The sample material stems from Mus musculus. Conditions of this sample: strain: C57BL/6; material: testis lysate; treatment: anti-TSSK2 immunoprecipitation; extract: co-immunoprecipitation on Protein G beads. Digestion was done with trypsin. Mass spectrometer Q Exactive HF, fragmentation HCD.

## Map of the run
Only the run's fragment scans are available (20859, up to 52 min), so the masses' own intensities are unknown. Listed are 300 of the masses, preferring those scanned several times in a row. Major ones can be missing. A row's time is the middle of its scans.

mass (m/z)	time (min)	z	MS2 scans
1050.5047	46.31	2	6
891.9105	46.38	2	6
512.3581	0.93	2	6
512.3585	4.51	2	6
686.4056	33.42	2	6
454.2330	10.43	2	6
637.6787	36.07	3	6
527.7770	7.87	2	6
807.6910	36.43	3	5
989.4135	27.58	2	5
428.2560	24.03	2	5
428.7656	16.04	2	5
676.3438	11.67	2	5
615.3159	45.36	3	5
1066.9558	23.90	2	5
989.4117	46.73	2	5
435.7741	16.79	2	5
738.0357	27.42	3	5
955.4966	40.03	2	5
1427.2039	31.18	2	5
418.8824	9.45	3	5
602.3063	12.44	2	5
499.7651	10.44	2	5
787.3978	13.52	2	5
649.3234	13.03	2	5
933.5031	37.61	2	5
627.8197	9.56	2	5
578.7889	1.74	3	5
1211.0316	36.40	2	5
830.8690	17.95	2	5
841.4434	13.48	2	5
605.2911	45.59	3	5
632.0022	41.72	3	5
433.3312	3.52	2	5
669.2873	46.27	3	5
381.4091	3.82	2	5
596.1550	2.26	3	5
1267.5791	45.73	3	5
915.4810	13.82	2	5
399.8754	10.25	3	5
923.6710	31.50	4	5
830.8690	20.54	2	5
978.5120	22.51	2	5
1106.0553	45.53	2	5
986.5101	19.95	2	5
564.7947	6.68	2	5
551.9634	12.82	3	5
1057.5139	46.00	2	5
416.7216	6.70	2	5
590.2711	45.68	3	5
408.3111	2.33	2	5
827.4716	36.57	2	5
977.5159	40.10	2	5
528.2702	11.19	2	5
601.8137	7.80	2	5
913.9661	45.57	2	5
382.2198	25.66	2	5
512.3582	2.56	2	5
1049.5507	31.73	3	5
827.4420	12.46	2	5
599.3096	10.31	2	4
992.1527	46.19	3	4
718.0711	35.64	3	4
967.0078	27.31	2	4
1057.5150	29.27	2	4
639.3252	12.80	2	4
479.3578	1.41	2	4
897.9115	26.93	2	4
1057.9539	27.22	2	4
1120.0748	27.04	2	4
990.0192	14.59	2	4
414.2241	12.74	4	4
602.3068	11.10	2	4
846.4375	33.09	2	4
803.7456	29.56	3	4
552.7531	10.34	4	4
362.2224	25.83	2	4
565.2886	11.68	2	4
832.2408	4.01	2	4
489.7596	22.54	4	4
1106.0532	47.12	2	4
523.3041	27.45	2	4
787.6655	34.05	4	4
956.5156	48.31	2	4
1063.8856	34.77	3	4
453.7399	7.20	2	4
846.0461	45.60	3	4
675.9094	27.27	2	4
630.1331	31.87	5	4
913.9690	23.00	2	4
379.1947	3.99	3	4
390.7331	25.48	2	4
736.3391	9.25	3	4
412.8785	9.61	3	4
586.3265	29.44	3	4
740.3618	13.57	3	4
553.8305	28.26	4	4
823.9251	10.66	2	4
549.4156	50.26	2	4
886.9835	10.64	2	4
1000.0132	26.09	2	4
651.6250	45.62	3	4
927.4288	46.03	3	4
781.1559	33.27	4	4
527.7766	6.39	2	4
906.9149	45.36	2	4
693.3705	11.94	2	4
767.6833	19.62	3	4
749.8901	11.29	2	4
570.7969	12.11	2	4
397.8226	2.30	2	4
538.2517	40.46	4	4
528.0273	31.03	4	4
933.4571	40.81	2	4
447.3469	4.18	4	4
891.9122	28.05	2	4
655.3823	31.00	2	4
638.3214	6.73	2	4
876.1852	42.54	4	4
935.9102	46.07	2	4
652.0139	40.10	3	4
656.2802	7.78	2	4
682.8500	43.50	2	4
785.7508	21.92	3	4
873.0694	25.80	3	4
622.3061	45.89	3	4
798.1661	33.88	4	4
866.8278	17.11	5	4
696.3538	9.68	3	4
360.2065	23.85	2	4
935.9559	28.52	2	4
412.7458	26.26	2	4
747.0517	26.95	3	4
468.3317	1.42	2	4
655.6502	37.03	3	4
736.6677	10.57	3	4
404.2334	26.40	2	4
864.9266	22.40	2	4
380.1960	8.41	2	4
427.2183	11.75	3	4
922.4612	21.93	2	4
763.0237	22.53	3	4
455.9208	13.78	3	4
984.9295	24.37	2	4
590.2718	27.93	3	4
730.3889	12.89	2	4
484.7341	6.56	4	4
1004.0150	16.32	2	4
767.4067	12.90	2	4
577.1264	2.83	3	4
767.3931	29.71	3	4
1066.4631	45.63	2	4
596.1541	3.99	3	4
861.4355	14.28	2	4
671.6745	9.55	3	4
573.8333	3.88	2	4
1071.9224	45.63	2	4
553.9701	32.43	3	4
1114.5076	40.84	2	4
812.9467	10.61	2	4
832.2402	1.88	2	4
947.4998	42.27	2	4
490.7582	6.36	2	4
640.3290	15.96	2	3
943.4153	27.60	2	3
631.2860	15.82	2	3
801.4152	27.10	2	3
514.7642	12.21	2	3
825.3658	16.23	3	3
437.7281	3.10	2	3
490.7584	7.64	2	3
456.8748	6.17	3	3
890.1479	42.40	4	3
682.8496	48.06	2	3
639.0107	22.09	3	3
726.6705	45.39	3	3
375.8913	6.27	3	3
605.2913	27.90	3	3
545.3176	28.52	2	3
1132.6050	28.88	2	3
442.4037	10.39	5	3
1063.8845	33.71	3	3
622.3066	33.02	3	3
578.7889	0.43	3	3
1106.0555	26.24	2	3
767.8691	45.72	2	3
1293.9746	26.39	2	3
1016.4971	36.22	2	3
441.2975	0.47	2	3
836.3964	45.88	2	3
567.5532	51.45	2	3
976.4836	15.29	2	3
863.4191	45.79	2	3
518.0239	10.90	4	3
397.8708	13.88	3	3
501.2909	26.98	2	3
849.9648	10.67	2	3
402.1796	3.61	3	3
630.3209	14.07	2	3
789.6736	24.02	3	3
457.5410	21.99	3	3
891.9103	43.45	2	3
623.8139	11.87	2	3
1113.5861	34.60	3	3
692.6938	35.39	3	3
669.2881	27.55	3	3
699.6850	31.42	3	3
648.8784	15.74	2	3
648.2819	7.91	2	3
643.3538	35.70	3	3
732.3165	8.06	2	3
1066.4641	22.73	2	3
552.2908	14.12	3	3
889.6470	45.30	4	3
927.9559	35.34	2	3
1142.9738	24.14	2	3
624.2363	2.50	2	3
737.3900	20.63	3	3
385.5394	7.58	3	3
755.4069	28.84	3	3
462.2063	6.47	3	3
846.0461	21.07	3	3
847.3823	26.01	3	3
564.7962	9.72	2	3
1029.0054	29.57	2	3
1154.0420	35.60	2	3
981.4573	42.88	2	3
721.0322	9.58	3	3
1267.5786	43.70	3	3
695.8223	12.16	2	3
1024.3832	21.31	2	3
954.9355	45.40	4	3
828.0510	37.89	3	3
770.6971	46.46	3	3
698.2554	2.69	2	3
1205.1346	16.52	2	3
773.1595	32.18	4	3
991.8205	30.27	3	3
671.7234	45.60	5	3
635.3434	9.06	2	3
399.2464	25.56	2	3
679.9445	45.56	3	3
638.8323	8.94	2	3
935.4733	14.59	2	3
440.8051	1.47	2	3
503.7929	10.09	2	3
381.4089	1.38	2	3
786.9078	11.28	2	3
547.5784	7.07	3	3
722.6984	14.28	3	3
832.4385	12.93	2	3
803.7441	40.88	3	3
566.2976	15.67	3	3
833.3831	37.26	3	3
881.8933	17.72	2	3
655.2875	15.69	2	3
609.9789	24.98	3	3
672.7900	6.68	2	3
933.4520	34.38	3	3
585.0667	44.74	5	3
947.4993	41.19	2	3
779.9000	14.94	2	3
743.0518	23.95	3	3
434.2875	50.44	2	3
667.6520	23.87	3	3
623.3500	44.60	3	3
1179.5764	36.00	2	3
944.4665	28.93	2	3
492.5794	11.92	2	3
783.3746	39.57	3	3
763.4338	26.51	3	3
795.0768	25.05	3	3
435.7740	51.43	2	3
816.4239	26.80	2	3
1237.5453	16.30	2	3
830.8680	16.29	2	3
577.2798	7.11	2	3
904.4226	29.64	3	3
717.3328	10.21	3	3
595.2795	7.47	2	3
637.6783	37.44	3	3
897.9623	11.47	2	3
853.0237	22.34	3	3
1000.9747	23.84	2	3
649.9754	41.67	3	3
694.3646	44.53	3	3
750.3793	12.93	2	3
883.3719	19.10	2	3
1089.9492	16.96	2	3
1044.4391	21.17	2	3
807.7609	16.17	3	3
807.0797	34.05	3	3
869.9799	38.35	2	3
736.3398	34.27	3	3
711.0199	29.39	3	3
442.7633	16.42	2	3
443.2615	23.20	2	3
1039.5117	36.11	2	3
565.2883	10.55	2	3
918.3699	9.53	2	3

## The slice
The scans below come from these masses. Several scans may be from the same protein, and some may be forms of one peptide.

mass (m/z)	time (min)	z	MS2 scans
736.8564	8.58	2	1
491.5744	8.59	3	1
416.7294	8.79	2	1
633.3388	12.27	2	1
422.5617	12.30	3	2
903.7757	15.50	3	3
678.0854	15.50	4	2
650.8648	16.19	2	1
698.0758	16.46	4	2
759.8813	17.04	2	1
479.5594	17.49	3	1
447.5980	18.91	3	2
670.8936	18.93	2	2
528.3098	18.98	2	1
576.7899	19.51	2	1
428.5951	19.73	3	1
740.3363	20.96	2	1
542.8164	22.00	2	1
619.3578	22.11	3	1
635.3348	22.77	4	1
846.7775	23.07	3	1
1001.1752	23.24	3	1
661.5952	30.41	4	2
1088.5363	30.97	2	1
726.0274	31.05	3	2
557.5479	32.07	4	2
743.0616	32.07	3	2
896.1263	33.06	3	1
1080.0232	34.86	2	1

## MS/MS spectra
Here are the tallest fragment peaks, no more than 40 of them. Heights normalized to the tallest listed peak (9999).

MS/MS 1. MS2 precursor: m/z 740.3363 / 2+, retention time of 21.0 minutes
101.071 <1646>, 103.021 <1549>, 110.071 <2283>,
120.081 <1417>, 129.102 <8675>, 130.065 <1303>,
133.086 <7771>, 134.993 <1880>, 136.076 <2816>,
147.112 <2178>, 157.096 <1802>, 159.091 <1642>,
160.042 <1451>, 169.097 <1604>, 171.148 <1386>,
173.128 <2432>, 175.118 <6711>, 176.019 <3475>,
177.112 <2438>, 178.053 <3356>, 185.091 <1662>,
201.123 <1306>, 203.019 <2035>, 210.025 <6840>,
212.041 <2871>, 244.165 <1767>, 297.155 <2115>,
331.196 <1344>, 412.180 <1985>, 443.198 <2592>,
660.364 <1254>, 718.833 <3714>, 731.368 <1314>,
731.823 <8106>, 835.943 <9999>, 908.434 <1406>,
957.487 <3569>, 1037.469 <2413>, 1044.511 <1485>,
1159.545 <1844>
Annotation: no assignments
Leading candidate: unassigned

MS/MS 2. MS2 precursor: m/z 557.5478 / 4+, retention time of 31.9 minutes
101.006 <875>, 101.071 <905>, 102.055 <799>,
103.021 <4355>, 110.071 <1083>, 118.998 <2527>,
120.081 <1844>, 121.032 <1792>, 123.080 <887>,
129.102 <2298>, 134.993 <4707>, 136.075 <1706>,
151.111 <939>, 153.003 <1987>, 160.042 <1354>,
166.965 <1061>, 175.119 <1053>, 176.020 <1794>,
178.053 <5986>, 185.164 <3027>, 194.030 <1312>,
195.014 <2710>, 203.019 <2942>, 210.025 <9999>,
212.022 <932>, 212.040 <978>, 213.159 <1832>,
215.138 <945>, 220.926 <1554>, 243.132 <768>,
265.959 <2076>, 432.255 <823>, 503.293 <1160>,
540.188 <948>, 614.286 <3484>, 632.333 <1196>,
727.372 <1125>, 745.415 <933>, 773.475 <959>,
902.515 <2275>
Annotation:
  101.071 imm. Q
  102.055 imm. E
  175.119 y1
  432.255 y4
  503.293 y5
  614.286 b5
  632.333 y6
  727.372 b6
  745.415 y7
Leading candidate: RQEAELQELEQKLEAGLSR
Chance of being right: 0.90
Alternative assignments: nothing close
Source protein: Testis-specific serine kinase substrate (Tsks, O54887)

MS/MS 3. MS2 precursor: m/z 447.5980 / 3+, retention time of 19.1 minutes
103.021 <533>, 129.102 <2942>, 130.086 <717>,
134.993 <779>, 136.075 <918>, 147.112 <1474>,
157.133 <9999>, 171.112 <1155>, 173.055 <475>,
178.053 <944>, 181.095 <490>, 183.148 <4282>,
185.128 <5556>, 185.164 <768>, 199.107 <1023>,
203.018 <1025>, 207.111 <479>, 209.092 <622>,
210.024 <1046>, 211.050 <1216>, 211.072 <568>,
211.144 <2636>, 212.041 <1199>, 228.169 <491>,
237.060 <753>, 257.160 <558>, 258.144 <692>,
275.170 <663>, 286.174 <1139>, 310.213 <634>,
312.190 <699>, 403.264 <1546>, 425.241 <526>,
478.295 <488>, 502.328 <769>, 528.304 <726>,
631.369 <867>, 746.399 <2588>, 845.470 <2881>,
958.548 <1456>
Annotation:
  129.102 y1-H2O
  130.086 y1-NH3
  147.112 y1
  157.133 a2
  171.112 int(TP-CO)
  181.095 int(TP-H2O)
  183.148 int(PL-CO)
  185.128 b2
  199.107 int(TP)
  211.144 int(PL)
  228.169 int(VK)
  257.160 y2-H2O
  258.144 y2-NH3
  275.170 y2
  286.174 b3
  310.213 int(PLV)
  312.190 int(LTP)
  403.264 y3
  478.295 b5-H2O
  502.328 y4
  528.304 y9 2+
  631.369 y5
  746.399 y6
  845.470 y7
  958.548 y8
Leading candidate: ALTPLVDEVKQK
Chance of being right: 0.99
Alternative assignments: nothing close
Source protein: Testis-specific serine kinase substrate (Tsks, O54887)

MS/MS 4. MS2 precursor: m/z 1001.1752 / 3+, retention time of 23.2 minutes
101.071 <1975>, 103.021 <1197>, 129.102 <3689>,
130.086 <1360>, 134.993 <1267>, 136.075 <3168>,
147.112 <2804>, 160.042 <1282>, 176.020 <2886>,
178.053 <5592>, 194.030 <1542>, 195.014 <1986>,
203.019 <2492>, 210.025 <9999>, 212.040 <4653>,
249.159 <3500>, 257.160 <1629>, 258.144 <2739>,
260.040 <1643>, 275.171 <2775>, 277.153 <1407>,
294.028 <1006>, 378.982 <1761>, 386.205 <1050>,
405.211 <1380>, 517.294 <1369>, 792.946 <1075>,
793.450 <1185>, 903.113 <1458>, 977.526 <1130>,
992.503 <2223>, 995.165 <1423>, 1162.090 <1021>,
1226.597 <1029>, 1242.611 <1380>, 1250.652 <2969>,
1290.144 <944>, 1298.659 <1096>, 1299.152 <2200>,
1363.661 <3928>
Annotation:
  101.071 imm. Q
  129.102 y1-H2O
  130.086 y1-NH3
  136.075 imm. Y
  147.112 y1
  249.159 a2
  257.160 y2-H2O
  258.144 y2-NH3
  275.171 y2
  277.153 b2
  386.205 y3-H2O
  405.211 b3
  517.294 y4
  992.503 y16 2+
  995.165 precursor-NH3 3+
  1162.090 y19-NH3 2+
  1242.611 b20 2+
  1290.144 b21-H2O 2+
  1298.659 y21 2+
  1299.152 b21 2+
  1363.661 b22 2+
Leading candidate: YLQQQLQDETPRRQEAELQELEQK isolated at M+1
Chance of being right: 0.90
Alternative assignments: nothing close
Source protein: Testis-specific serine kinase substrate (Tsks, O54887)

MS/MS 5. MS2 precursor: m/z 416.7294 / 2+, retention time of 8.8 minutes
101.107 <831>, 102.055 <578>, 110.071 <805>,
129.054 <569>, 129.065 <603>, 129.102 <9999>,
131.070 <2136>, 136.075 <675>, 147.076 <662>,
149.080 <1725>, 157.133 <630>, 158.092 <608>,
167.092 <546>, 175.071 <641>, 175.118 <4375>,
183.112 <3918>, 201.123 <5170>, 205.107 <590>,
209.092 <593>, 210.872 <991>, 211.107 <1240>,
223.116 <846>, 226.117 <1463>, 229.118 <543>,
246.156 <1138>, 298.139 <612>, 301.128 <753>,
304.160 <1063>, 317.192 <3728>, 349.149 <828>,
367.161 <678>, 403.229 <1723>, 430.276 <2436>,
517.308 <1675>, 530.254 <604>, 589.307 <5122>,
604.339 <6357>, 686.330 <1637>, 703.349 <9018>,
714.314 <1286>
Annotation:
  102.055 a1
  158.092 y1-NH3
  175.118 y1
  201.123 a2
  211.107 b2-H2O
  229.118 b2
  246.156 y2
  298.139 b3-H2O
  317.192 y3
  430.276 y4
  517.308 y5
  604.339 y6
Leading candidate: EVSSLAAR
Chance of being right: 0.99
Alternative assignments: nothing close
Source protein: Testis-specific serine kinase substrate (Tsks, O54887)

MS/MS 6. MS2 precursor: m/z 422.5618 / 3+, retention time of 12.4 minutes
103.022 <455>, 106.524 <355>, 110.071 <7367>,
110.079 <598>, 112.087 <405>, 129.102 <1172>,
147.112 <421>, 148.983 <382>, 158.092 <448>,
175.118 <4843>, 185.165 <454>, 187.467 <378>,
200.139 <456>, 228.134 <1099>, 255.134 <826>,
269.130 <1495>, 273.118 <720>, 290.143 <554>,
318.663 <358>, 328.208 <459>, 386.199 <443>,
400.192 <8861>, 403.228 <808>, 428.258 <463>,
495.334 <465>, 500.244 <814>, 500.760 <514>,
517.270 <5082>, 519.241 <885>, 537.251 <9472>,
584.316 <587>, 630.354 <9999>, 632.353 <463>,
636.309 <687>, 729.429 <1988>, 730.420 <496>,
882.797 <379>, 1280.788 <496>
Annotation:
  110.071 imm. H
  112.087 imm. R-NH3
  158.092 y1-NH3
  175.118 y1
  200.139 int(LN-CO)
  228.134 int(LN)
  269.130 b5 2+
  273.118 y2-NH3
  290.143 y2
  318.663 b6 2+
  386.199 y3-NH3
  400.192 b4
  403.228 y3
  500.244 y4-NH3
  517.270 y4
  519.241 b5-H2O
  537.251 b5
  630.354 y5
Leading candidate: RGADHVLNLDR
Chance of being right: 0.99
Alternative assignments: nothing close
Source protein: Testis-specific serine kinase substrate (Tsks, O54887)

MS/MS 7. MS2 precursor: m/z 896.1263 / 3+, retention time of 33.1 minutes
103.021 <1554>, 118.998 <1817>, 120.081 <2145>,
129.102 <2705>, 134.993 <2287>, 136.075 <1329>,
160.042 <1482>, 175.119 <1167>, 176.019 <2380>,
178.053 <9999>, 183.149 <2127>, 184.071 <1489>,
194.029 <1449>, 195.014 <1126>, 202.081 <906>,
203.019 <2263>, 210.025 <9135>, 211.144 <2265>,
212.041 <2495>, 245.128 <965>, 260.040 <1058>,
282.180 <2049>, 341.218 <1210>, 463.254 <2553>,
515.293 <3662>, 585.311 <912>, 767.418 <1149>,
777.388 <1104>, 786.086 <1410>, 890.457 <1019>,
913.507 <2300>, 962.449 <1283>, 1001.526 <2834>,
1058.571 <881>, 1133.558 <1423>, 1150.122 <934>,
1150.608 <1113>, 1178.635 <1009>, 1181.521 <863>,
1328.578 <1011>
Annotation:
  175.119 y1
  184.071 b2-H2O
  202.081 b2
  786.086 y21 3+
  890.457 precursor-NH3 3+
  1001.526 y17 2+
  1150.122 y20 2+
  1178.635 y21 2+
Leading candidate: [Carbamyl]-TGEGPSLSEQELQKVSTGLEELRR
Chance of being right: 0.35
Alternative assignments: nothing close
Source protein: Testis-specific serine kinase substrate (Tsks, O54887), if the peptide is right

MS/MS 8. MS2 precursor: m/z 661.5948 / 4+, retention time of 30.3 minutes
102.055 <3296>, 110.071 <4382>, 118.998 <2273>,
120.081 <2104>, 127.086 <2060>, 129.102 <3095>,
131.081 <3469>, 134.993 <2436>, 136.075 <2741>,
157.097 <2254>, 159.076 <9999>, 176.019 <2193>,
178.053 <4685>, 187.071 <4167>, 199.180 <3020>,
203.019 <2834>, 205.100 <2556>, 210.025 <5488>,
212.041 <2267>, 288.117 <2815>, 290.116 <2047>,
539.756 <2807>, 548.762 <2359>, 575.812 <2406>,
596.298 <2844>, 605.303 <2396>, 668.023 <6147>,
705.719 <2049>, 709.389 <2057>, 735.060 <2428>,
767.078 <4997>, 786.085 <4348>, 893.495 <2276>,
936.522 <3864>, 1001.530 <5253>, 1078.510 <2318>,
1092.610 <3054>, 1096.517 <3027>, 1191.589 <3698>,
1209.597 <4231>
Annotation:
  102.055 imm. E
  131.081 a2
  159.076 b2
  288.117 b3
  668.023 y17 3+
  705.719 y18 3+
  767.078 y20 3+
  786.085 y21 3+
  893.495 y15 2+
  1001.530 y17 2+
Leading candidate: TGEGPSLSEQELQKVSTGLEELRR
Chance of being right: 0.90
Alternative assignments: nothing close
Source protein: Testis-specific serine kinase substrate (Tsks, O54887)

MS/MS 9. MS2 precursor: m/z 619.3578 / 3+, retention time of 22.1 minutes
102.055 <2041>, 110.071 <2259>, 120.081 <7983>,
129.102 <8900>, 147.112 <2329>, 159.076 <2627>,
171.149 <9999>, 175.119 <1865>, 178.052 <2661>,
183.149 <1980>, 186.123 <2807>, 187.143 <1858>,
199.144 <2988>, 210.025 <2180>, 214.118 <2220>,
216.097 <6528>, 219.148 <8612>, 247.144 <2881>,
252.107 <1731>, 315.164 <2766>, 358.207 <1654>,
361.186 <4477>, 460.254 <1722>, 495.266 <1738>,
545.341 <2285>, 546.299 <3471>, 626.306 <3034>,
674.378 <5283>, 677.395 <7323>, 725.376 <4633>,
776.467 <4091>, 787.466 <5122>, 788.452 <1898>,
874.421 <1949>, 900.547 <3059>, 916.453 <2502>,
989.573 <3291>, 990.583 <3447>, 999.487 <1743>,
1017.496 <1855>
Annotation:
  102.055 imm. E
  175.119 y1
  216.097 b2
  315.164 b3
  545.341 y4
  674.378 y5
  787.466 y6
  900.547 y7
Leading candidate: TNVLKQNSALLEEKLR
Chance of being right: 0.90
Alternative assignments: nothing close
Source protein: Testis-specific serine kinase substrate (Tsks, O54887)
Probable second peptide in the scan: FVNVVPTFGKK/2 at m/z 618.36, with y1 147.112, b2 247.144, b3 361.186, b4 460.254, y6 677.395, y7 776.467, y9 989.573

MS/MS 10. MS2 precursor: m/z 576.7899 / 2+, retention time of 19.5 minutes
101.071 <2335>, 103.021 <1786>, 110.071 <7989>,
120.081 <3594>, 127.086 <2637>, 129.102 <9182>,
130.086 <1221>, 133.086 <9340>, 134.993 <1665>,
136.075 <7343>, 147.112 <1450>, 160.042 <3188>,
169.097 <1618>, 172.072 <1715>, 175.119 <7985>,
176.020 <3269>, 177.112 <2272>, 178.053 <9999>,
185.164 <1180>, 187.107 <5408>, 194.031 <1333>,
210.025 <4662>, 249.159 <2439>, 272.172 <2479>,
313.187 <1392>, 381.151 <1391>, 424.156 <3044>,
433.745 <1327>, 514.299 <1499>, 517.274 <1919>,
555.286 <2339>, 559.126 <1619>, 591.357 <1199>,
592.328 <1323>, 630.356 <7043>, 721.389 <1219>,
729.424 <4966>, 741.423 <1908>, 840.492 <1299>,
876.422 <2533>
Relative to scan 6, the neutral mass is about 113.10 Da lighter. Shared peaks include scan 6's y1, y4 and y5. Shifted by that mass: scan 6's b5 to 424.156 (b4 here).
Annotation:
  110.071 imm. H
  172.072 b2
  175.119 y1
  424.156 b4
  433.745 y7 2+
  517.274 y4
  630.356 y5
  729.424 y6
Leading candidate: [Carbamyl]-GADHVLNLDR
Chance of being right: 0.80
Alternative assignments: nothing close
Source protein: Testis-specific serine kinase substrate (Tsks, O54887), if the peptide is right

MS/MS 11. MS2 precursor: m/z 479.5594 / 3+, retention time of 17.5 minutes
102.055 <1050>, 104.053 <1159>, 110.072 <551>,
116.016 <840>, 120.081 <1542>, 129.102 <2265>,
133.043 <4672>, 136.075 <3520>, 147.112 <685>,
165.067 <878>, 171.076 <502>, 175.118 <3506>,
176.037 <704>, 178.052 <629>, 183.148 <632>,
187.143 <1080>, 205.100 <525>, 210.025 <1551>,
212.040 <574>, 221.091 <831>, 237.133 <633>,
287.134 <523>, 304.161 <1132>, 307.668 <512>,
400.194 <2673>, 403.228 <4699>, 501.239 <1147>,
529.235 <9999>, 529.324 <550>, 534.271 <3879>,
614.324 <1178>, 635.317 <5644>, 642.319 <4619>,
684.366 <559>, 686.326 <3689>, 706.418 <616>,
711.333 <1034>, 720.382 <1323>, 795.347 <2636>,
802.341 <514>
Annotation:
  102.055 imm. E
  104.053 imm. M
  133.043 imm. C(cam)
  175.118 y1
  287.134 y2-NH3
  304.161 y2
  400.194 b4
  403.228 y3
  501.239 a5
  529.235 b5
  534.271 y4
  614.324 a6
  635.317 y5
  642.319 b6
  795.347 y6
Leading candidate: GRADELC[Carbamidomethyl]TMVER
Chance of being right: 0.99
Alternative assignments: nothing close
Source protein: Testis-specific serine kinase substrate (Tsks, O54887)

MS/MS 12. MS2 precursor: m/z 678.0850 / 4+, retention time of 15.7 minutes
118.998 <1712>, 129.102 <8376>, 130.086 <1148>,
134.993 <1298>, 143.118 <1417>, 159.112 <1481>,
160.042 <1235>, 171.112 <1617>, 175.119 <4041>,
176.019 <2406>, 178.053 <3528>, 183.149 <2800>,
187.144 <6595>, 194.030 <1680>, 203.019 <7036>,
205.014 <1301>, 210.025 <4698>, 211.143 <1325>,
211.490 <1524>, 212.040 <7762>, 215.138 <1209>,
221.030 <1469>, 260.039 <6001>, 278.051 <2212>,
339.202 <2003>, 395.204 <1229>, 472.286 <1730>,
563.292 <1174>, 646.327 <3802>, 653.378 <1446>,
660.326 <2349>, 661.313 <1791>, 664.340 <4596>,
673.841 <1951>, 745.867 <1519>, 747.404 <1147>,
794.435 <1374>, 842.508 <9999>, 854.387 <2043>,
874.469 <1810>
Annotation:
  175.119 y1
  339.202 int(PIQ)
  395.204 b4
  563.292 b6
  646.327 b7-H2O
  653.378 y5
  664.340 b7
  673.841 y12 2+
  745.867 y14 2+
  854.387 y16 2+
  874.469 b9
Leading candidate: HGLSPATPIQGC[Carbamidomethyl]SGPPGSPEEPPRQR
Chance of being right: 0.90
Alternative assignments: nothing close
Source protein: Testis-specific serine kinase substrate (Tsks, O54887)

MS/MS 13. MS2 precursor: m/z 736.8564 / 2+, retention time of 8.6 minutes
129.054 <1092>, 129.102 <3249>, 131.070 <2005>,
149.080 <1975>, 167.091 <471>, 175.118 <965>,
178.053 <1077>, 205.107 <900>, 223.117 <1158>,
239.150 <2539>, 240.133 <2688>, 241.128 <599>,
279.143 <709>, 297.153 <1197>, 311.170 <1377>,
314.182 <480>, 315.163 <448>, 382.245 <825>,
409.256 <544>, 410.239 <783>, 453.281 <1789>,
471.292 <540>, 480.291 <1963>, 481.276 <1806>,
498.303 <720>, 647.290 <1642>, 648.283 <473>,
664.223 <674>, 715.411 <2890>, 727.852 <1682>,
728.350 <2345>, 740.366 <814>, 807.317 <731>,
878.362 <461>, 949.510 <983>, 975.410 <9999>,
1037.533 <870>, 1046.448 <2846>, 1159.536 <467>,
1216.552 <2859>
Annotation:
  175.118 y1
  239.150 b2-H2O
  240.133 b2-NH3
  297.153 b3-NH3
  314.182 b3
  409.256 b4-H2O
  410.239 b4-NH3
  480.291 b5-H2O
  481.276 b5-NH3
  498.303 b5
  647.290 y5
  727.852 precursor-H2O 2+
  728.350 precursor-NH3 2+
  807.317 y6
  878.362 y7
  975.410 y8
  1046.448 y9
  1159.536 y10
  1216.552 y11
Leading candidate: QKGLAPAC[Carbamidomethyl]PSC[Carbamidomethyl]QR
Chance of being right: 0.99
Alternative assignments: nothing close
Source protein: Testis-specific serine kinase substrate (Tsks, O54887)

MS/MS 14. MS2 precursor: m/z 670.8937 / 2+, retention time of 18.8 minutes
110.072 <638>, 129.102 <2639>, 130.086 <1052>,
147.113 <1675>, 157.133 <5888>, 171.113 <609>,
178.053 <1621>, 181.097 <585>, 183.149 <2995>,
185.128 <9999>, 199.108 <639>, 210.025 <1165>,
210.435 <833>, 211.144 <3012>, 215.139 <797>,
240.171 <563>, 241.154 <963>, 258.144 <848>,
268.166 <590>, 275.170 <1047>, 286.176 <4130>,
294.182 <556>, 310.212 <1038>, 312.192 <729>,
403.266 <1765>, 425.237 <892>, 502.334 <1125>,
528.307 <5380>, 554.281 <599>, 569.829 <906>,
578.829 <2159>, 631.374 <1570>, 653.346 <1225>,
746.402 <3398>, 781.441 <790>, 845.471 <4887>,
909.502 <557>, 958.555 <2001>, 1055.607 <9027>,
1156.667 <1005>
Same neutral mass as scan 3, at another charge and at about the same time. Recurring here: scan 3's y2, y3, y4, y5, y6, y7, y8 and y9 2+.
Annotation:
  129.102 y1-H2O
  130.086 y1-NH3
  147.113 y1
  157.133 a2
  171.113 int(TP-CO)
  181.097 int(TP-H2O)
  183.149 int(PL-CO)
  185.128 b2
  199.108 int(TP)
  211.144 int(PL)
  215.139 int(LT)
  258.144 y2-NH3
  268.166 b3-H2O
  275.170 y2
  286.176 b3
  294.182 int(LTP-H2O)
  310.212 int(PLV)
  312.192 int(LTP)
  403.266 y3
  425.237 int(PLVD)
  502.334 y4
  528.307 y9 2+
  554.281 int(PLVDE)
  569.829 y10-H2O 2+
  578.829 y10 2+
  631.374 y5
  653.346 int(PLVDEV)
  746.402 y6
  845.471 y7
  958.555 y8
  1055.607 y9
Leading candidate: ALTPLVDEVKQK
Chance of being right: 0.99
Alternative assignments: nothing close
Source protein: Testis-specific serine kinase substrate (Tsks, O54887)

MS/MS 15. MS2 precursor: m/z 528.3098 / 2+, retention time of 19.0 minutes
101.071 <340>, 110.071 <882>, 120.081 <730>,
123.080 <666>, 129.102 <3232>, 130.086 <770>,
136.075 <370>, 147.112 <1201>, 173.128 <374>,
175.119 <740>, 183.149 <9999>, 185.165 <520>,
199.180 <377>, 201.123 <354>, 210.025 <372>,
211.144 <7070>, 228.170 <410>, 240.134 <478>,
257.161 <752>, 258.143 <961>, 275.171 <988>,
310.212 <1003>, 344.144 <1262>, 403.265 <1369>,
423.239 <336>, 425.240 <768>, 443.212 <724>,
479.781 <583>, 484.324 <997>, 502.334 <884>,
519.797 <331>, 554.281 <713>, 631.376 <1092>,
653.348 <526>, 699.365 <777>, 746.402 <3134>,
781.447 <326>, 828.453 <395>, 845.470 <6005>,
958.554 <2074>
Against scan 3, the neutral mass is about 285.17 Da lighter. The peaks in common include that scan's y1, y2, y3, y4, y5, y6, y7 and y8.
Annotation:
  101.071 imm. Q
  129.102 y1-H2O
  130.086 y1-NH3
  147.112 y1
  183.149 a2
  211.144 b2
  228.170 int(VK)
  257.161 y2-H2O
  258.143 y2-NH3
  275.171 y2
  310.212 b3
  344.144 int(VDE)
  403.265 y3
  423.239 y7 2+
  425.240 b4
  443.212 int(VDEV)
  479.781 y8 2+
  484.324 y4-H2O
  502.334 y4
  519.797 precursor-NH3 2+
  554.281 b5
  631.376 y5
  653.348 b6
  746.402 y6
  781.447 b7
  845.470 y7
  958.554 y8
Leading candidate: PLVDEVKQK
Chance of being right: 0.99
Alternative assignments: nothing close
Source protein: Testis-specific serine kinase substrate (Tsks, O54887)

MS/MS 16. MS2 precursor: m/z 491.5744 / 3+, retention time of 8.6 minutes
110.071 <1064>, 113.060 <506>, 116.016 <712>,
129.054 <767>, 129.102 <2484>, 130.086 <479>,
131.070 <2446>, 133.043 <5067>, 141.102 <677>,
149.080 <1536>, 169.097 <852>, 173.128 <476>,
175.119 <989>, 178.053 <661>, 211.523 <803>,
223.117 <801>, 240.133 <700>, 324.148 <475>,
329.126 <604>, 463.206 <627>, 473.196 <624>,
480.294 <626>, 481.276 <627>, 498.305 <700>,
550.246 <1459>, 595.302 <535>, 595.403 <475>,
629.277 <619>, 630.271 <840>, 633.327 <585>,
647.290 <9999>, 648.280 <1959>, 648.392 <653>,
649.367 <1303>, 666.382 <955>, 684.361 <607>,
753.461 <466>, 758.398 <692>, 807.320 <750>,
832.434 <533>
The same neutral mass as scan 13, at another charge and at about the same time. Shared peaks include scan 13's b5, y1, y5 and y6.
Annotation:
  133.043 imm. C(cam)
  141.102 int(AP-CO)
  149.080 b3-NH3 2+
  169.097 int(AP)
  175.119 y1
  240.133 b2-NH3
  324.148 y5 2+
  329.126 int(PAC[Carbamidomethyl])
  463.206 y3
  480.294 b5-H2O
  481.276 b5-NH3
  498.305 b5
  550.246 y4
  629.277 y5-H2O
  630.271 y5-NH3
  647.290 y5
  649.367 b7-NH3
  666.382 b7
  807.320 y6
Leading candidate: QKGLAPAC[Carbamidomethyl]PSC[Carbamidomethyl]QR
Chance of being right: 0.99
Alternative assignments: nothing close
Source protein: Testis-specific serine kinase substrate (Tsks, O54887)

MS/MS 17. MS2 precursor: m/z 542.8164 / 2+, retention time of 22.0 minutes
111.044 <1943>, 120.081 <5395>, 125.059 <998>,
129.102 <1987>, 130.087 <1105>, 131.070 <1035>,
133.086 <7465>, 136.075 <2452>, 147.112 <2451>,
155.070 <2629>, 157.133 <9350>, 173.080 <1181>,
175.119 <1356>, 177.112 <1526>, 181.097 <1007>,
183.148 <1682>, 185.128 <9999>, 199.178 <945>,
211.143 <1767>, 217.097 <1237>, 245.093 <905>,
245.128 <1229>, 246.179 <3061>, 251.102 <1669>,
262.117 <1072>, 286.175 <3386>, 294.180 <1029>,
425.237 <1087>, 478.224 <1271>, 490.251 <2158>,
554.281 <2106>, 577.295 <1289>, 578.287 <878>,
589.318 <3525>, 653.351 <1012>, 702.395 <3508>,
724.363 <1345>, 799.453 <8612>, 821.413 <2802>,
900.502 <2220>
Compared with scan 3, the neutral mass is about 256.15 Da lighter. Recurring here: that scan's b2, b3 and y1. Shifted by that mass: that scan's y4 to 246.179 (y2 here), y6 to 490.251 (y4 here), y7 to 589.318 (y5 here), y8 to 702.395 (y6 here).
Annotation:
  129.102 y1-H2O
  130.087 y1-NH3
  147.112 y1
  157.133 a2
  183.148 int(PL-CO)
  185.128 b2
  211.143 int(PL)
  246.179 y2
  286.175 b3
  425.237 int(PLVD)
  490.251 y4
  554.281 int(PLVDE)
  589.318 y5
  653.351 int(PLVDEV)
  702.395 y6
  799.453 y7
  900.502 y8
Leading candidate: ALTPLVDEVK
Chance of being right: 0.99
Alternative assignments: nothing close
Source protein: Testis-specific serine kinase substrate (Tsks, O54887)

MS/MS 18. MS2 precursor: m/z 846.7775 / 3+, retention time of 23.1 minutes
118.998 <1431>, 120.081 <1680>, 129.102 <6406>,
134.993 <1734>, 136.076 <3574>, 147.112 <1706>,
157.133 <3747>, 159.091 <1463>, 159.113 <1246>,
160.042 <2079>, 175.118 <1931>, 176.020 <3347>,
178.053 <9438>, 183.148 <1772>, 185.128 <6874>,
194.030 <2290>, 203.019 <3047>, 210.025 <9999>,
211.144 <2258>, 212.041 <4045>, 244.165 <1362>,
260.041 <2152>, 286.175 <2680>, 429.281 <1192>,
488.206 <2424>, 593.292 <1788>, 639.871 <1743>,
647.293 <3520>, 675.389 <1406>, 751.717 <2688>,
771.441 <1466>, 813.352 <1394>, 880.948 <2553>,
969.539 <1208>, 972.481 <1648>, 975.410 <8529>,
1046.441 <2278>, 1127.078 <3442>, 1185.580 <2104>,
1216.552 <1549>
Compared with scan 13, this peptide measures about 1065.61 Da heavier. Shared peaks include that scan's y1, y5, y8, y9 and y11.
Annotation:
  157.133 a2
  175.118 y1
  185.128 b2
  286.175 b3
  488.206 y8 2+
  647.293 y5
  751.717 y20 3+
  972.481 y17 2+
  975.410 y8
  1046.441 y9
  1127.078 y20 2+
  1216.552 y11
Leading candidate: ALTPLVDEVKQKGLAPAC[Carbamidomethyl]PSC[Carbamidomethyl]QR
Chance of being right: 0.90
Alternative assignments: nothing close
Source protein: Testis-specific serine kinase substrate (Tsks, O54887)

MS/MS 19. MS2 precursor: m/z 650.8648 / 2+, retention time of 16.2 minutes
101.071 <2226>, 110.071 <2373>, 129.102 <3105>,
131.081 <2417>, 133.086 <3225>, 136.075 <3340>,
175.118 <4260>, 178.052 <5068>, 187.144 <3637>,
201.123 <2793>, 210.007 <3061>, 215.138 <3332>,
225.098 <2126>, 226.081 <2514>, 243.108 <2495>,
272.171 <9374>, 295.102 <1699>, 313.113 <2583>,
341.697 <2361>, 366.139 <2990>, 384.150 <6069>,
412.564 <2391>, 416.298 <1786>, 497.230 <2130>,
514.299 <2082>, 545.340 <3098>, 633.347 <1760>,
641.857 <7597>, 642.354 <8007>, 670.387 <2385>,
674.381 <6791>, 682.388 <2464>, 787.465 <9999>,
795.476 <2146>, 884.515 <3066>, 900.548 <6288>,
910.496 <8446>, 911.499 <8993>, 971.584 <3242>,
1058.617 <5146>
Against scan 9, this peptide measures about 555.34 Da lighter. Recurring here: scan 9's y1, y4, y5, y6 and y7.
Annotation:
  101.071 a1
  175.118 y1
  225.098 b2-H2O
  226.081 b2-NH3
  243.108 b2
  313.113 b3-NH3
  384.150 b4-NH3
  416.298 y3
  497.230 b5-NH3
  545.340 y4
  641.857 precursor-H2O 2+
  642.354 precursor-NH3 2+
  674.381 y5
  787.465 y6
  900.548 y7
  971.584 y8
  1058.617 y9
Leading candidate: QNSALLEEKLR
Chance of being right: 0.99
Alternative assignments: nothing close
Source protein: Testis-specific serine kinase substrate (Tsks, O54887)

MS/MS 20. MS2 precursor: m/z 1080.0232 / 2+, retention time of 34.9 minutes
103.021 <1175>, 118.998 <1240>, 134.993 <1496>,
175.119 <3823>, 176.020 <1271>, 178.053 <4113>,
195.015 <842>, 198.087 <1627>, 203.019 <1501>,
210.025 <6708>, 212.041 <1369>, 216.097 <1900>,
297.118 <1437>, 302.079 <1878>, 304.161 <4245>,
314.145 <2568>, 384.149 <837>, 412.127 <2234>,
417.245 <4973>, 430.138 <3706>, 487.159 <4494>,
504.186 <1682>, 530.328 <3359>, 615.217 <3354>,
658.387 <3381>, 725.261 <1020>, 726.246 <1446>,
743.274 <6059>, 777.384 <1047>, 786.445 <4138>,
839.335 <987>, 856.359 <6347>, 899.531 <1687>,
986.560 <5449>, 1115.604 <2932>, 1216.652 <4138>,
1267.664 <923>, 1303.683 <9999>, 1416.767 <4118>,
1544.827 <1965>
Annotation:
  175.119 y1
  198.087 int(SQ-H2O)
  216.097 int(SQ)
  302.079 b3
  304.161 y2
  314.145 int(QGQ)
  412.127 b4-H2O
  417.245 y3
  430.138 b4
  487.159 b5
  530.328 y4
  615.217 b6
  658.387 y5
  725.261 b7-H2O
  726.246 b7-NH3
  743.274 b7
  786.445 y6
  839.335 b8-NH3
  856.359 b8
  899.531 y7
  986.560 y8
  1115.604 y9
  1216.652 y10
  1303.683 y11
  1416.767 y12
  1544.827 y13
Leading candidate: C[Pyro-carbamidomethyl]ASQGQQLSTESLQQLLER
Chance of being right: 0.70
Alternative assignments: nothing close
Source protein: Testis-specific serine kinase substrate (Tsks, O54887), if the peptide is right

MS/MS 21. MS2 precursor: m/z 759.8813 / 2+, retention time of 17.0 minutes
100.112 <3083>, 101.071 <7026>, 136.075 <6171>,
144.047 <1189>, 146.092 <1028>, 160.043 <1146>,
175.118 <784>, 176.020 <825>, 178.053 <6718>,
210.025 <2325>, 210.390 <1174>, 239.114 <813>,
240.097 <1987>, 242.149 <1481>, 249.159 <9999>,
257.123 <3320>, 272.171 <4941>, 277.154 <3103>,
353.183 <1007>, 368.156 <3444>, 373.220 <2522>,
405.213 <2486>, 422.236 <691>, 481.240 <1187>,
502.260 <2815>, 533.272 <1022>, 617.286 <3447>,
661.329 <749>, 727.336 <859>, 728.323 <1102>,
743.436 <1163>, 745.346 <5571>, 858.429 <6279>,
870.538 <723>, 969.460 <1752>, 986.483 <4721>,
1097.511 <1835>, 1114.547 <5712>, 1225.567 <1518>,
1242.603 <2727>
Annotation:
  101.071 imm. Q
  136.075 imm. Y
  175.118 y1
  242.149 int(LQ)
  249.159 a2
  257.123 int(QQ)
  272.171 y2
  277.154 b2
  373.220 y3
  405.213 b3
  502.260 y4
  533.272 b4
  617.286 y5
  661.329 b5
  727.336 y6-H2O
  728.323 y6-NH3
  745.346 y6
  858.429 y7
  969.460 y8-NH3
  986.483 y8
  1097.511 y9-NH3
  1114.547 y9
  1225.567 y10-NH3
  1242.603 y10
Leading candidate: YLQQQLQDETPR
Chance of being right: 0.99
Alternative assignments: nothing close
Source protein: Testis-specific serine kinase substrate (Tsks, O54887)

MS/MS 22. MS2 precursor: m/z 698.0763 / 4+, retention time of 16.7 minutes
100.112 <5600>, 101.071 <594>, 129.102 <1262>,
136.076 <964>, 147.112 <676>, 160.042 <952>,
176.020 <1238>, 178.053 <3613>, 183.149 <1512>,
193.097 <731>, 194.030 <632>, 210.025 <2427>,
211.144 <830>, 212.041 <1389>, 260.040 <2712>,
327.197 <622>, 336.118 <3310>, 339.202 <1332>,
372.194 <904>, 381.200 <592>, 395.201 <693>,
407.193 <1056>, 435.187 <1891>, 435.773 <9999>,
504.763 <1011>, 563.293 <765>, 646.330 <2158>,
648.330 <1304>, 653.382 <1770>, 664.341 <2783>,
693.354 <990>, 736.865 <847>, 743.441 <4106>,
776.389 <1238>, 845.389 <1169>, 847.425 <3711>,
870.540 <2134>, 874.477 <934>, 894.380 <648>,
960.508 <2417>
Against scan 12, this peptide measures about 79.97 Da heavier. Shared peaks include scan 12's b4, b6, b7, b9 and y5. Moved by the same mass, divided by the ion's charge: that scan's y16 2+ to 894.380.
Annotation:
  101.071 imm. Q
  327.197 y5 2+
  339.202 int(PIQ)
  372.194 b8-H2O 2+
  381.200 b8 2+
  395.201 b4
  504.763 y8 2+
  563.293 b6
  646.330 b7-H2O
  653.382 y5
  664.341 b7
  693.354 y13-H3PO4 2+
  736.865 y14-H3PO4 2+
  845.389 y16-H3PO4 2+
  874.477 b9
  894.380 y16 2+
Leading candidate: HGLSPATPIQGC[Carbamidomethyl]SGPPGS[Phospho]PEEPPRQR
Chance of being right: 0.70
Alternative assignments: HGLSPATPIQGC[Carbamidomethyl]S[Phospho]GPPGSPEEPPRQR 0.10
These differ only in where the modification sits.
Source protein: Testis-specific serine kinase substrate (Tsks, O54887), if the peptide is right

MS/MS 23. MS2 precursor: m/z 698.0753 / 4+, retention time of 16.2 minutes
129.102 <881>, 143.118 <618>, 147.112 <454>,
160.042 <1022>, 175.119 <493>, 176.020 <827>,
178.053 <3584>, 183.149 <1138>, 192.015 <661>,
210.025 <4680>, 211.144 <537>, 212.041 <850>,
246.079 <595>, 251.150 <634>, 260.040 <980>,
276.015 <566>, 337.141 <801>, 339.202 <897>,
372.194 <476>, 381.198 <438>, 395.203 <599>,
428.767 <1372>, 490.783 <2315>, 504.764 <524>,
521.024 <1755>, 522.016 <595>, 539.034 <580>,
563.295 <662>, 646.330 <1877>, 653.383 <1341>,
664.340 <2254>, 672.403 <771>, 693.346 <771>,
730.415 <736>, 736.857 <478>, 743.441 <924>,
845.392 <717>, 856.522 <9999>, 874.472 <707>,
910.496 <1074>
Compared with scan 12, the neutral mass is about 79.96 Da heavier. Recurring here: scan 12's b4, b6, b7, b9, y1 and y5.
Annotation:
  175.119 y1
  339.202 int(PIQ)
  372.194 b8-H2O 2+
  381.198 b8 2+
  395.203 b4
  504.764 y8 2+
  563.295 b6
  646.330 b7-H2O
  653.383 y5
  664.340 b7
  693.346 y13-H3PO4 2+
  845.392 y16-H3PO4 2+
  874.472 b9
Leading candidate: HGLSPATPIQGC[Carbamidomethyl]SGPPGS[Phospho]PEEPPRQR
Chance of being right: 0.75
Alternative assignments: nothing close
Source protein: Testis-specific serine kinase substrate (Tsks, O54887), if the peptide is right

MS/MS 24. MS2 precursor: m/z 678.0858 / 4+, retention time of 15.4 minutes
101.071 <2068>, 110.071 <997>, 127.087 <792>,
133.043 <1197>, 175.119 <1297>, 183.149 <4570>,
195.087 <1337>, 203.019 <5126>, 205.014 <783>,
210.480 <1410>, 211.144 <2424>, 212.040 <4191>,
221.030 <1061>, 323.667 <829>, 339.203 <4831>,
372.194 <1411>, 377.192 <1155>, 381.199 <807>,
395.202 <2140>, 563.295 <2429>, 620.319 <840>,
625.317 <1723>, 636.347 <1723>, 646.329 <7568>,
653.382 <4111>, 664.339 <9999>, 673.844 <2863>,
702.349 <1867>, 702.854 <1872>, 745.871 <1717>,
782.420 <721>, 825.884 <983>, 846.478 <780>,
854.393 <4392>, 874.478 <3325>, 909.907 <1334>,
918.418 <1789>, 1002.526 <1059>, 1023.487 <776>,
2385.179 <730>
The same precursor as scan 12 and at about the same time. Shared peaks include that scan's b6, b7, b9, y1, y5, y12 2+, y14 2+ and y16 2+.
Annotation:
  101.071 imm. Q
  110.071 imm. H
  133.043 imm. C(cam)
  175.119 y1
  183.149 int(PI-CO)
  195.087 b2
  211.144 int(PI)
  323.667 b7-H2O 2+
  339.203 int(PIQ)
  372.194 b8-H2O 2+
  377.192 b4-H2O
  381.199 b8 2+
  395.202 b4
  563.295 b6
  625.317 y11 2+
  636.347 y5-NH3
  646.329 b7-H2O
  653.382 y5
  664.339 b7
  673.844 y12 2+
  702.349 y13 2+
  702.854 y13 2+ isotope
  745.871 y14 2+
  782.420 y6
  825.884 y15 2+
  846.478 a9
  854.393 y16 2+
  874.478 b9
  909.907 y17-NH3 2+
  918.418 y17 2+
  1002.526 b10
  1023.487 y19 2+
Leading candidate: HGLSPATPIQGC[Carbamidomethyl]SGPPGSPEEPPRQR
Chance of being right: 0.99
Alternative assignments: nothing close
Source protein: Testis-specific serine kinase substrate (Tsks, O54887)

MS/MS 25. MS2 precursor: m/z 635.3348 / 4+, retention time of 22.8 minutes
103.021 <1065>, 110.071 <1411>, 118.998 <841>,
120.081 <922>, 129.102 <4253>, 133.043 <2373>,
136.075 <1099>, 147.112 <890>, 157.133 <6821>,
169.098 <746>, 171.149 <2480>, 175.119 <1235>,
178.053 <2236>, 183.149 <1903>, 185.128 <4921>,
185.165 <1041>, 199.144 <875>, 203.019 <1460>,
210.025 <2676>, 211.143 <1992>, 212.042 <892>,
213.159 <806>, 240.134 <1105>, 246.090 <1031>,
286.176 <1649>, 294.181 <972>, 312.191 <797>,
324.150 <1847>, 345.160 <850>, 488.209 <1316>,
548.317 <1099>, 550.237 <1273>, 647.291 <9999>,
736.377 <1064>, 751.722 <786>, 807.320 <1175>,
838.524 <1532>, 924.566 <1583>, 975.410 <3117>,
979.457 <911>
The same neutral mass as scan 18, at another charge and at about the same time. Recurring here: that scan's b2, b3, y1, y5, y8, y8 2+ and y20 3+.
Annotation:
  133.043 imm. C(cam)
  157.133 a2
  169.098 int(AP)
  175.119 y1
  183.149 int(PL-CO)
  185.128 b2
  185.165 int(LV-CO)
  211.143 int(PL)
  213.159 int(LV)
  240.134 int(APA)
  286.176 b3
  294.181 int(LTP-H2O)
  312.191 int(LTP)
  324.150 y5 2+
  488.209 y8 2+
  550.237 y4
  647.291 y5
  751.722 y20 3+
  807.320 y6
  975.410 y8
Leading candidate: ALTPLVDEVKQKGLAPAC[Carbamidomethyl]PSC[Carbamidomethyl]QR
Chance of being right: 0.90
Alternative assignments: nothing close
Source protein: Testis-specific serine kinase substrate (Tsks, O54887)

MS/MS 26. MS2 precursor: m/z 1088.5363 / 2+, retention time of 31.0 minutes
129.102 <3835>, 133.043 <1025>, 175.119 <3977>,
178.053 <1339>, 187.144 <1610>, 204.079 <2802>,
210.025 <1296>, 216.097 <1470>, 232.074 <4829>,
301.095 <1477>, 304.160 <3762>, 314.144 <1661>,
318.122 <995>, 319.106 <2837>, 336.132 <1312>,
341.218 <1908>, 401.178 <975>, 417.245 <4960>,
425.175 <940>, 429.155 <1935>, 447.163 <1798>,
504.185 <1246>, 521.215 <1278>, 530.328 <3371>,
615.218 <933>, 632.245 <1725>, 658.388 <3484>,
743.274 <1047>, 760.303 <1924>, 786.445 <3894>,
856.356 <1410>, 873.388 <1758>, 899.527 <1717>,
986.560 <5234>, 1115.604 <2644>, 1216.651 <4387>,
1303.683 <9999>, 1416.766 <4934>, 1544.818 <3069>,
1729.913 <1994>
Annotation:
  133.043 a1
  175.119 y1
  204.079 a2
  216.097 int(SQ)
  232.074 b2
  301.095 b3-H2O
  304.160 y2
  314.144 int(QGQ)
  319.106 b3
  401.178 int(SQGQ)
  417.245 y3
  429.155 b4-H2O
  447.163 b4
  504.185 b5
  530.328 y4
  615.218 b6-NH3
  632.245 b6
  658.388 y5
  743.274 b7-NH3
  760.303 b7
  786.445 y6
  856.356 b8-NH3
  873.388 b8
  899.527 y7
  986.560 y8
  1115.604 y9
  1216.651 y10
  1303.683 y11
  1416.766 y12
  1544.818 y13
  1729.913 y15
Leading candidate: C[Carbamidomethyl]ASQGQQLSTESLQQLLER
Chance of being right: 0.99
Alternative assignments: nothing close
Source protein: Testis-specific serine kinase substrate (Tsks, O54887)

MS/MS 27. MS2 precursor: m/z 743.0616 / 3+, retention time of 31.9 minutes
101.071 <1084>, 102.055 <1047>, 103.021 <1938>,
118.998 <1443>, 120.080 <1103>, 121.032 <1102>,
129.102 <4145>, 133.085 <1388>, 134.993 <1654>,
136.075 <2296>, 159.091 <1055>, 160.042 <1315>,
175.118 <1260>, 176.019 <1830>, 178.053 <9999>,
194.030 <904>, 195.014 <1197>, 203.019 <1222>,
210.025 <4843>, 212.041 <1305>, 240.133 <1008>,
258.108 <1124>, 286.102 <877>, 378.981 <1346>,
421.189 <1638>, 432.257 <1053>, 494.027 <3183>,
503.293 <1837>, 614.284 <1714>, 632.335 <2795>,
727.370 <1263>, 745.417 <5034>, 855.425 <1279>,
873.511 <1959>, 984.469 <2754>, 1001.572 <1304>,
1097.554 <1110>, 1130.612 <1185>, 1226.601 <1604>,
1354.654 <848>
Same neutral mass as scan 2, at another charge and at about the same time. Shared peaks include scan 2's b5, b6, y1, y4, y5, y6 and y7.
Annotation:
  101.071 imm. Q
  102.055 imm. E
  175.118 y1
  258.108 int(EAG)
  432.257 y4
  503.293 y5
  614.284 b5
  632.335 y6
  727.370 b6
  745.417 y7
  855.425 b7
  873.511 y8
  984.469 b8
  1001.572 y9
  1097.554 b9
  1130.612 y10
  1226.601 b10
  1354.654 b11
Leading candidate: RQEAELQELEQKLEAGLSR
Chance of being right: 0.99
Alternative assignments: nothing close
Source protein: Testis-specific serine kinase substrate (Tsks, O54887)

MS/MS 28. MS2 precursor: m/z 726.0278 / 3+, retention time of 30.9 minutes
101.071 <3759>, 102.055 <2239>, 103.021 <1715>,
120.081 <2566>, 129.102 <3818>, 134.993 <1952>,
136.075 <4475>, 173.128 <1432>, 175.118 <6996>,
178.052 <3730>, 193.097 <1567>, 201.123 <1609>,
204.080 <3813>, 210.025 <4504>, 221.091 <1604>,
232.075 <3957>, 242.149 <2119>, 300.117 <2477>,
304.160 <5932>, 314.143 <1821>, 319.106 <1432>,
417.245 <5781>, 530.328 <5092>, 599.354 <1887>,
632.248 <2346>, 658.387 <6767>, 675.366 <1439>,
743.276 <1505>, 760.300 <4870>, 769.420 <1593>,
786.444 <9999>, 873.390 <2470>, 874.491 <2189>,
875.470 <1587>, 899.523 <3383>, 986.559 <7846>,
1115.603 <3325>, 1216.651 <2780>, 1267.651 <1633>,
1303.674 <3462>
Same neutral mass as scan 26, at another charge and at about the same time. The peaks in common include that scan's y4, y5, y6, y7, y8, y9, y10 and y11.
Annotation:
  101.071 imm. Q
  102.055 imm. E
  173.128 int(LS-CO)
  175.118 y1
  201.123 int(LS)
  204.080 a2
  232.075 b2
  242.149 int(QL)
  304.160 y2
  314.143 int(QGQ)
  319.106 b3
  417.245 y3
  530.328 y4
  632.248 b6
  658.387 y5
  743.276 b7-NH3
  760.300 b7
  769.420 y6-NH3
  786.444 y6
  873.390 b8
  899.523 y7
  986.559 y8
  1115.603 y9
  1216.651 y10
  1303.674 y11
Leading candidate: C[Carbamidomethyl]ASQGQQLSTESLQQLLER
Chance of being right: 0.99
Alternative assignments: nothing close
Source protein: Testis-specific serine kinase substrate (Tsks, O54887)

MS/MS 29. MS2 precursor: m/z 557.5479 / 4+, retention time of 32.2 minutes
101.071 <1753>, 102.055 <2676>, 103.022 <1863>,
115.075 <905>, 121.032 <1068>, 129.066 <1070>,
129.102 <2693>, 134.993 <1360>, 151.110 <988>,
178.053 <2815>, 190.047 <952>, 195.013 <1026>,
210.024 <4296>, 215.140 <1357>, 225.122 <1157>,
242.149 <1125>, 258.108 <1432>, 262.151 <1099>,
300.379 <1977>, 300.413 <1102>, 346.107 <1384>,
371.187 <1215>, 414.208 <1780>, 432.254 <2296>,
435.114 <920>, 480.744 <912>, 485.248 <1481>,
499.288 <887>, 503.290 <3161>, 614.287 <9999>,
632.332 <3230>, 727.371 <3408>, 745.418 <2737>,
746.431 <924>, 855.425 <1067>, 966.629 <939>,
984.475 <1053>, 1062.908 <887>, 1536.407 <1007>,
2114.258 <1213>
Same precursor as scan 2 and at about the same time. Shared peaks include scan 2's b5, b6, y4, y5, y6 and y7.
Annotation:
  101.071 imm. Q
  102.055 imm. E
  129.066 int(AG)
  242.149 int(LQ)
  258.108 int(QE)
  262.151 y2
  414.208 b3
  432.254 y4
  485.248 b4
  499.288 int(LEQK)
  503.290 y5
  614.287 b5
  632.332 y6
  727.371 b6
  745.418 y7
  855.425 b7
  984.475 b8
Leading candidate: RQEAELQELEQKLEAGLSR
Chance of being right: 0.99
Alternative assignments: nothing close
Source protein: Testis-specific serine kinase substrate (Tsks, O54887)

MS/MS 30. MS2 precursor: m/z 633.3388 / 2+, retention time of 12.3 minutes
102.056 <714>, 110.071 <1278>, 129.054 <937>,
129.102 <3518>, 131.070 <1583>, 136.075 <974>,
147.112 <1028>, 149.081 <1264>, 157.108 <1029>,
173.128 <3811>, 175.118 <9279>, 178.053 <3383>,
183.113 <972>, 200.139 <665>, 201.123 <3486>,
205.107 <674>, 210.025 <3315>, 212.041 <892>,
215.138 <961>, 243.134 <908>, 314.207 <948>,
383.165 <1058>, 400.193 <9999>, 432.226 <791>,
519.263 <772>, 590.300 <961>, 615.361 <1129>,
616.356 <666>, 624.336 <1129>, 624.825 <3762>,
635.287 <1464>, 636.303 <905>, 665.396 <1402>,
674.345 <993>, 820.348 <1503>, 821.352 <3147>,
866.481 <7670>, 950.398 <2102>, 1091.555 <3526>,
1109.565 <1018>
Annotation:
  110.071 imm. H
  157.108 y1-H2O
  175.118 y1
  383.165 b4-NH3
  400.193 b4
  432.226 b8 2+
  624.336 precursor-H2O 2+
  624.825 precursor-NH3 2+
  866.481 y7
  1091.555 b10
  1109.565 y10
Leading candidate: RGADHVLNLDR
Chance of being right: 0.90
Alternative assignments: nothing close
Source protein: Testis-specific serine kinase substrate (Tsks, O54887)

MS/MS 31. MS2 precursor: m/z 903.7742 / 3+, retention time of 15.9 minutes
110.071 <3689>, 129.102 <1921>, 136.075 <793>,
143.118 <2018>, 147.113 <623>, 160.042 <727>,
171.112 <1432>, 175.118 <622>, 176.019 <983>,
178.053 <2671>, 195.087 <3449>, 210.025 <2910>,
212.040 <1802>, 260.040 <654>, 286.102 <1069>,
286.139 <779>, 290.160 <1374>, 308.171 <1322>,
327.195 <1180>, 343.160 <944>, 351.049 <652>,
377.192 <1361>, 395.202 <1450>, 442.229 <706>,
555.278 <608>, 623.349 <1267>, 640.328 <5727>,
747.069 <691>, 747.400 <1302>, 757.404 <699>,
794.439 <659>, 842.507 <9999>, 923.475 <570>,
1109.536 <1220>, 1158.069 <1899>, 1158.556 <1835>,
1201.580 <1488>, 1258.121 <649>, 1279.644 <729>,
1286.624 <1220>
Same neutral mass as scan 24, at another charge and at about the same time. The peaks in common include that scan's b2, b4 and y1.
Annotation:
  110.071 imm. H
  175.118 y1
  195.087 b2
  290.160 b3-H2O
  308.171 b3
  327.195 y5 2+
  377.192 b4-H2O
  395.202 b4
  1109.536 y21 2+
  1158.069 y22 2+
  1201.580 y23 2+
  1258.121 y24 2+
  1286.624 y25 2+
Leading candidate: HGLSPATPIQGC[Carbamidomethyl]SGPPGSPEEPPRQR
Chance of being right: 0.90
Alternative assignments: nothing close
Source protein: Testis-specific serine kinase substrate (Tsks, O54887)

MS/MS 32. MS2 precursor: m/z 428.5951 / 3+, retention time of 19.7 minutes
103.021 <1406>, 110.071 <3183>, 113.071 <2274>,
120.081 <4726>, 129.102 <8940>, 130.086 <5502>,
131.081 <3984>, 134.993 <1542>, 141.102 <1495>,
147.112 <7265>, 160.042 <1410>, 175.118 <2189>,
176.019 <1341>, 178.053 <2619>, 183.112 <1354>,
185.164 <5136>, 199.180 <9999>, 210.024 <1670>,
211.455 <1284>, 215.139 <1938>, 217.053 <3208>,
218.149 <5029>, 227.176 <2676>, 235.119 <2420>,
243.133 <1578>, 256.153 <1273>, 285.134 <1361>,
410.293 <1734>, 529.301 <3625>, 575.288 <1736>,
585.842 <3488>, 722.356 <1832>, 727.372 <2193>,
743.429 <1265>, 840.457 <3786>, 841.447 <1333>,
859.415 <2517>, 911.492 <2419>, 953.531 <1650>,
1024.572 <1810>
Annotation:
  129.102 y1-H2O
  130.086 y1-NH3
  147.112 y1
  199.180 a2
  218.149 y2
  227.176 b2
  529.301 y9 2+
  585.842 y10 2+
  953.531 b8
Leading candidate: ILELERQALAK
Chance of being right: 0.99
Alternative assignments: nothing close
Source protein: Testis-specific serine kinase substrate (Tsks, O54887)

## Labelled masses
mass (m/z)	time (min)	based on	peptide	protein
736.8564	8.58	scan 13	QKGLAPAC[Carbamidomethyl]PSC[Carbamidomethyl]QR	Tsks
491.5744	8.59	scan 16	QKGLAPAC[Carbamidomethyl]PSC[Carbamidomethyl]QR	Tsks
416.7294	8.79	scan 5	EVSSLAAR	Tsks
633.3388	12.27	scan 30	RGADHVLNLDR	Tsks
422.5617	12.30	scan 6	RGADHVLNLDR	Tsks
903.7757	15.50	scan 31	HGLSPATPIQGC[Carbamidomethyl]SGPPGSPEEPPRQR	Tsks
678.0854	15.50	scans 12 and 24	HGLSPATPIQGC[Carbamidomethyl]SGPPGSPEEPPRQR	Tsks
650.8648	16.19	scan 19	QNSALLEEKLR	Tsks
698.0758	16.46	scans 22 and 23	HGLSPATPIQGC[Carbamidomethyl]SGPPGS[Phospho]PEEPPRQR (uncertain)	Tsks, if the peptide is right
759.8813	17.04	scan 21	YLQQQLQDETPR	Tsks
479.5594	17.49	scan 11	GRADELC[Carbamidomethyl]TMVER	Tsks
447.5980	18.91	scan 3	ALTPLVDEVKQK	Tsks
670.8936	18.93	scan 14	ALTPLVDEVKQK	Tsks
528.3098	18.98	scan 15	PLVDEVKQK	Tsks
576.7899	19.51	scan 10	[Carbamyl]-GADHVLNLDR (uncertain)	Tsks, if the peptide is right
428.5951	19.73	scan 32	ILELERQALAK	Tsks
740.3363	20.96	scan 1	not assigned	-
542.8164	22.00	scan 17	ALTPLVDEVK	Tsks
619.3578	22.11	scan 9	TNVLKQNSALLEEKLR	Tsks
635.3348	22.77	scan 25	ALTPLVDEVKQKGLAPAC[Carbamidomethyl]PSC[Carbamidomethyl]QR	Tsks
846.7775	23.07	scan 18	ALTPLVDEVKQKGLAPAC[Carbamidomethyl]PSC[Carbamidomethyl]QR	Tsks
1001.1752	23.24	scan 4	YLQQQLQDETPRRQEAELQELEQK isolated at M+1	Tsks
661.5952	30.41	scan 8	TGEGPSLSEQELQKVSTGLEELRR	Tsks
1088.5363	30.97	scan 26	C[Carbamidomethyl]ASQGQQLSTESLQQLLER	Tsks
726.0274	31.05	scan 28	C[Carbamidomethyl]ASQGQQLSTESLQQLLER	Tsks
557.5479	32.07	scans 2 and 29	RQEAELQELEQKLEAGLSR	Tsks
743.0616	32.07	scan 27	RQEAELQELEQKLEAGLSR	Tsks
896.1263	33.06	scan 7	[Carbamyl]-TGEGPSLSEQELQKVSTGLEELRR (only a guess)	Tsks, if the peptide is right
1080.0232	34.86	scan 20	C[Pyro-carbamidomethyl]ASQGQQLSTESLQQLLER (uncertain)	Tsks, if the peptide is right

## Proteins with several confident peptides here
- Scans 2, 3, 4, 5, 6, 8, 9, 11, 12, 13, 14, 15, 16, 17, 18, 19, 21, 24, 25, 26, 27, 28, 29, 30, 31 and 32: 17 peptides of Testis-specific serine kinase substrate (Tsks, O54887). These scans cover residues 217-289, 302-333, 381-392, 426-436, 445-486 and 491-501 of its 585 residues. Scans 7, 10, 20, 22 and 23 may belong here too.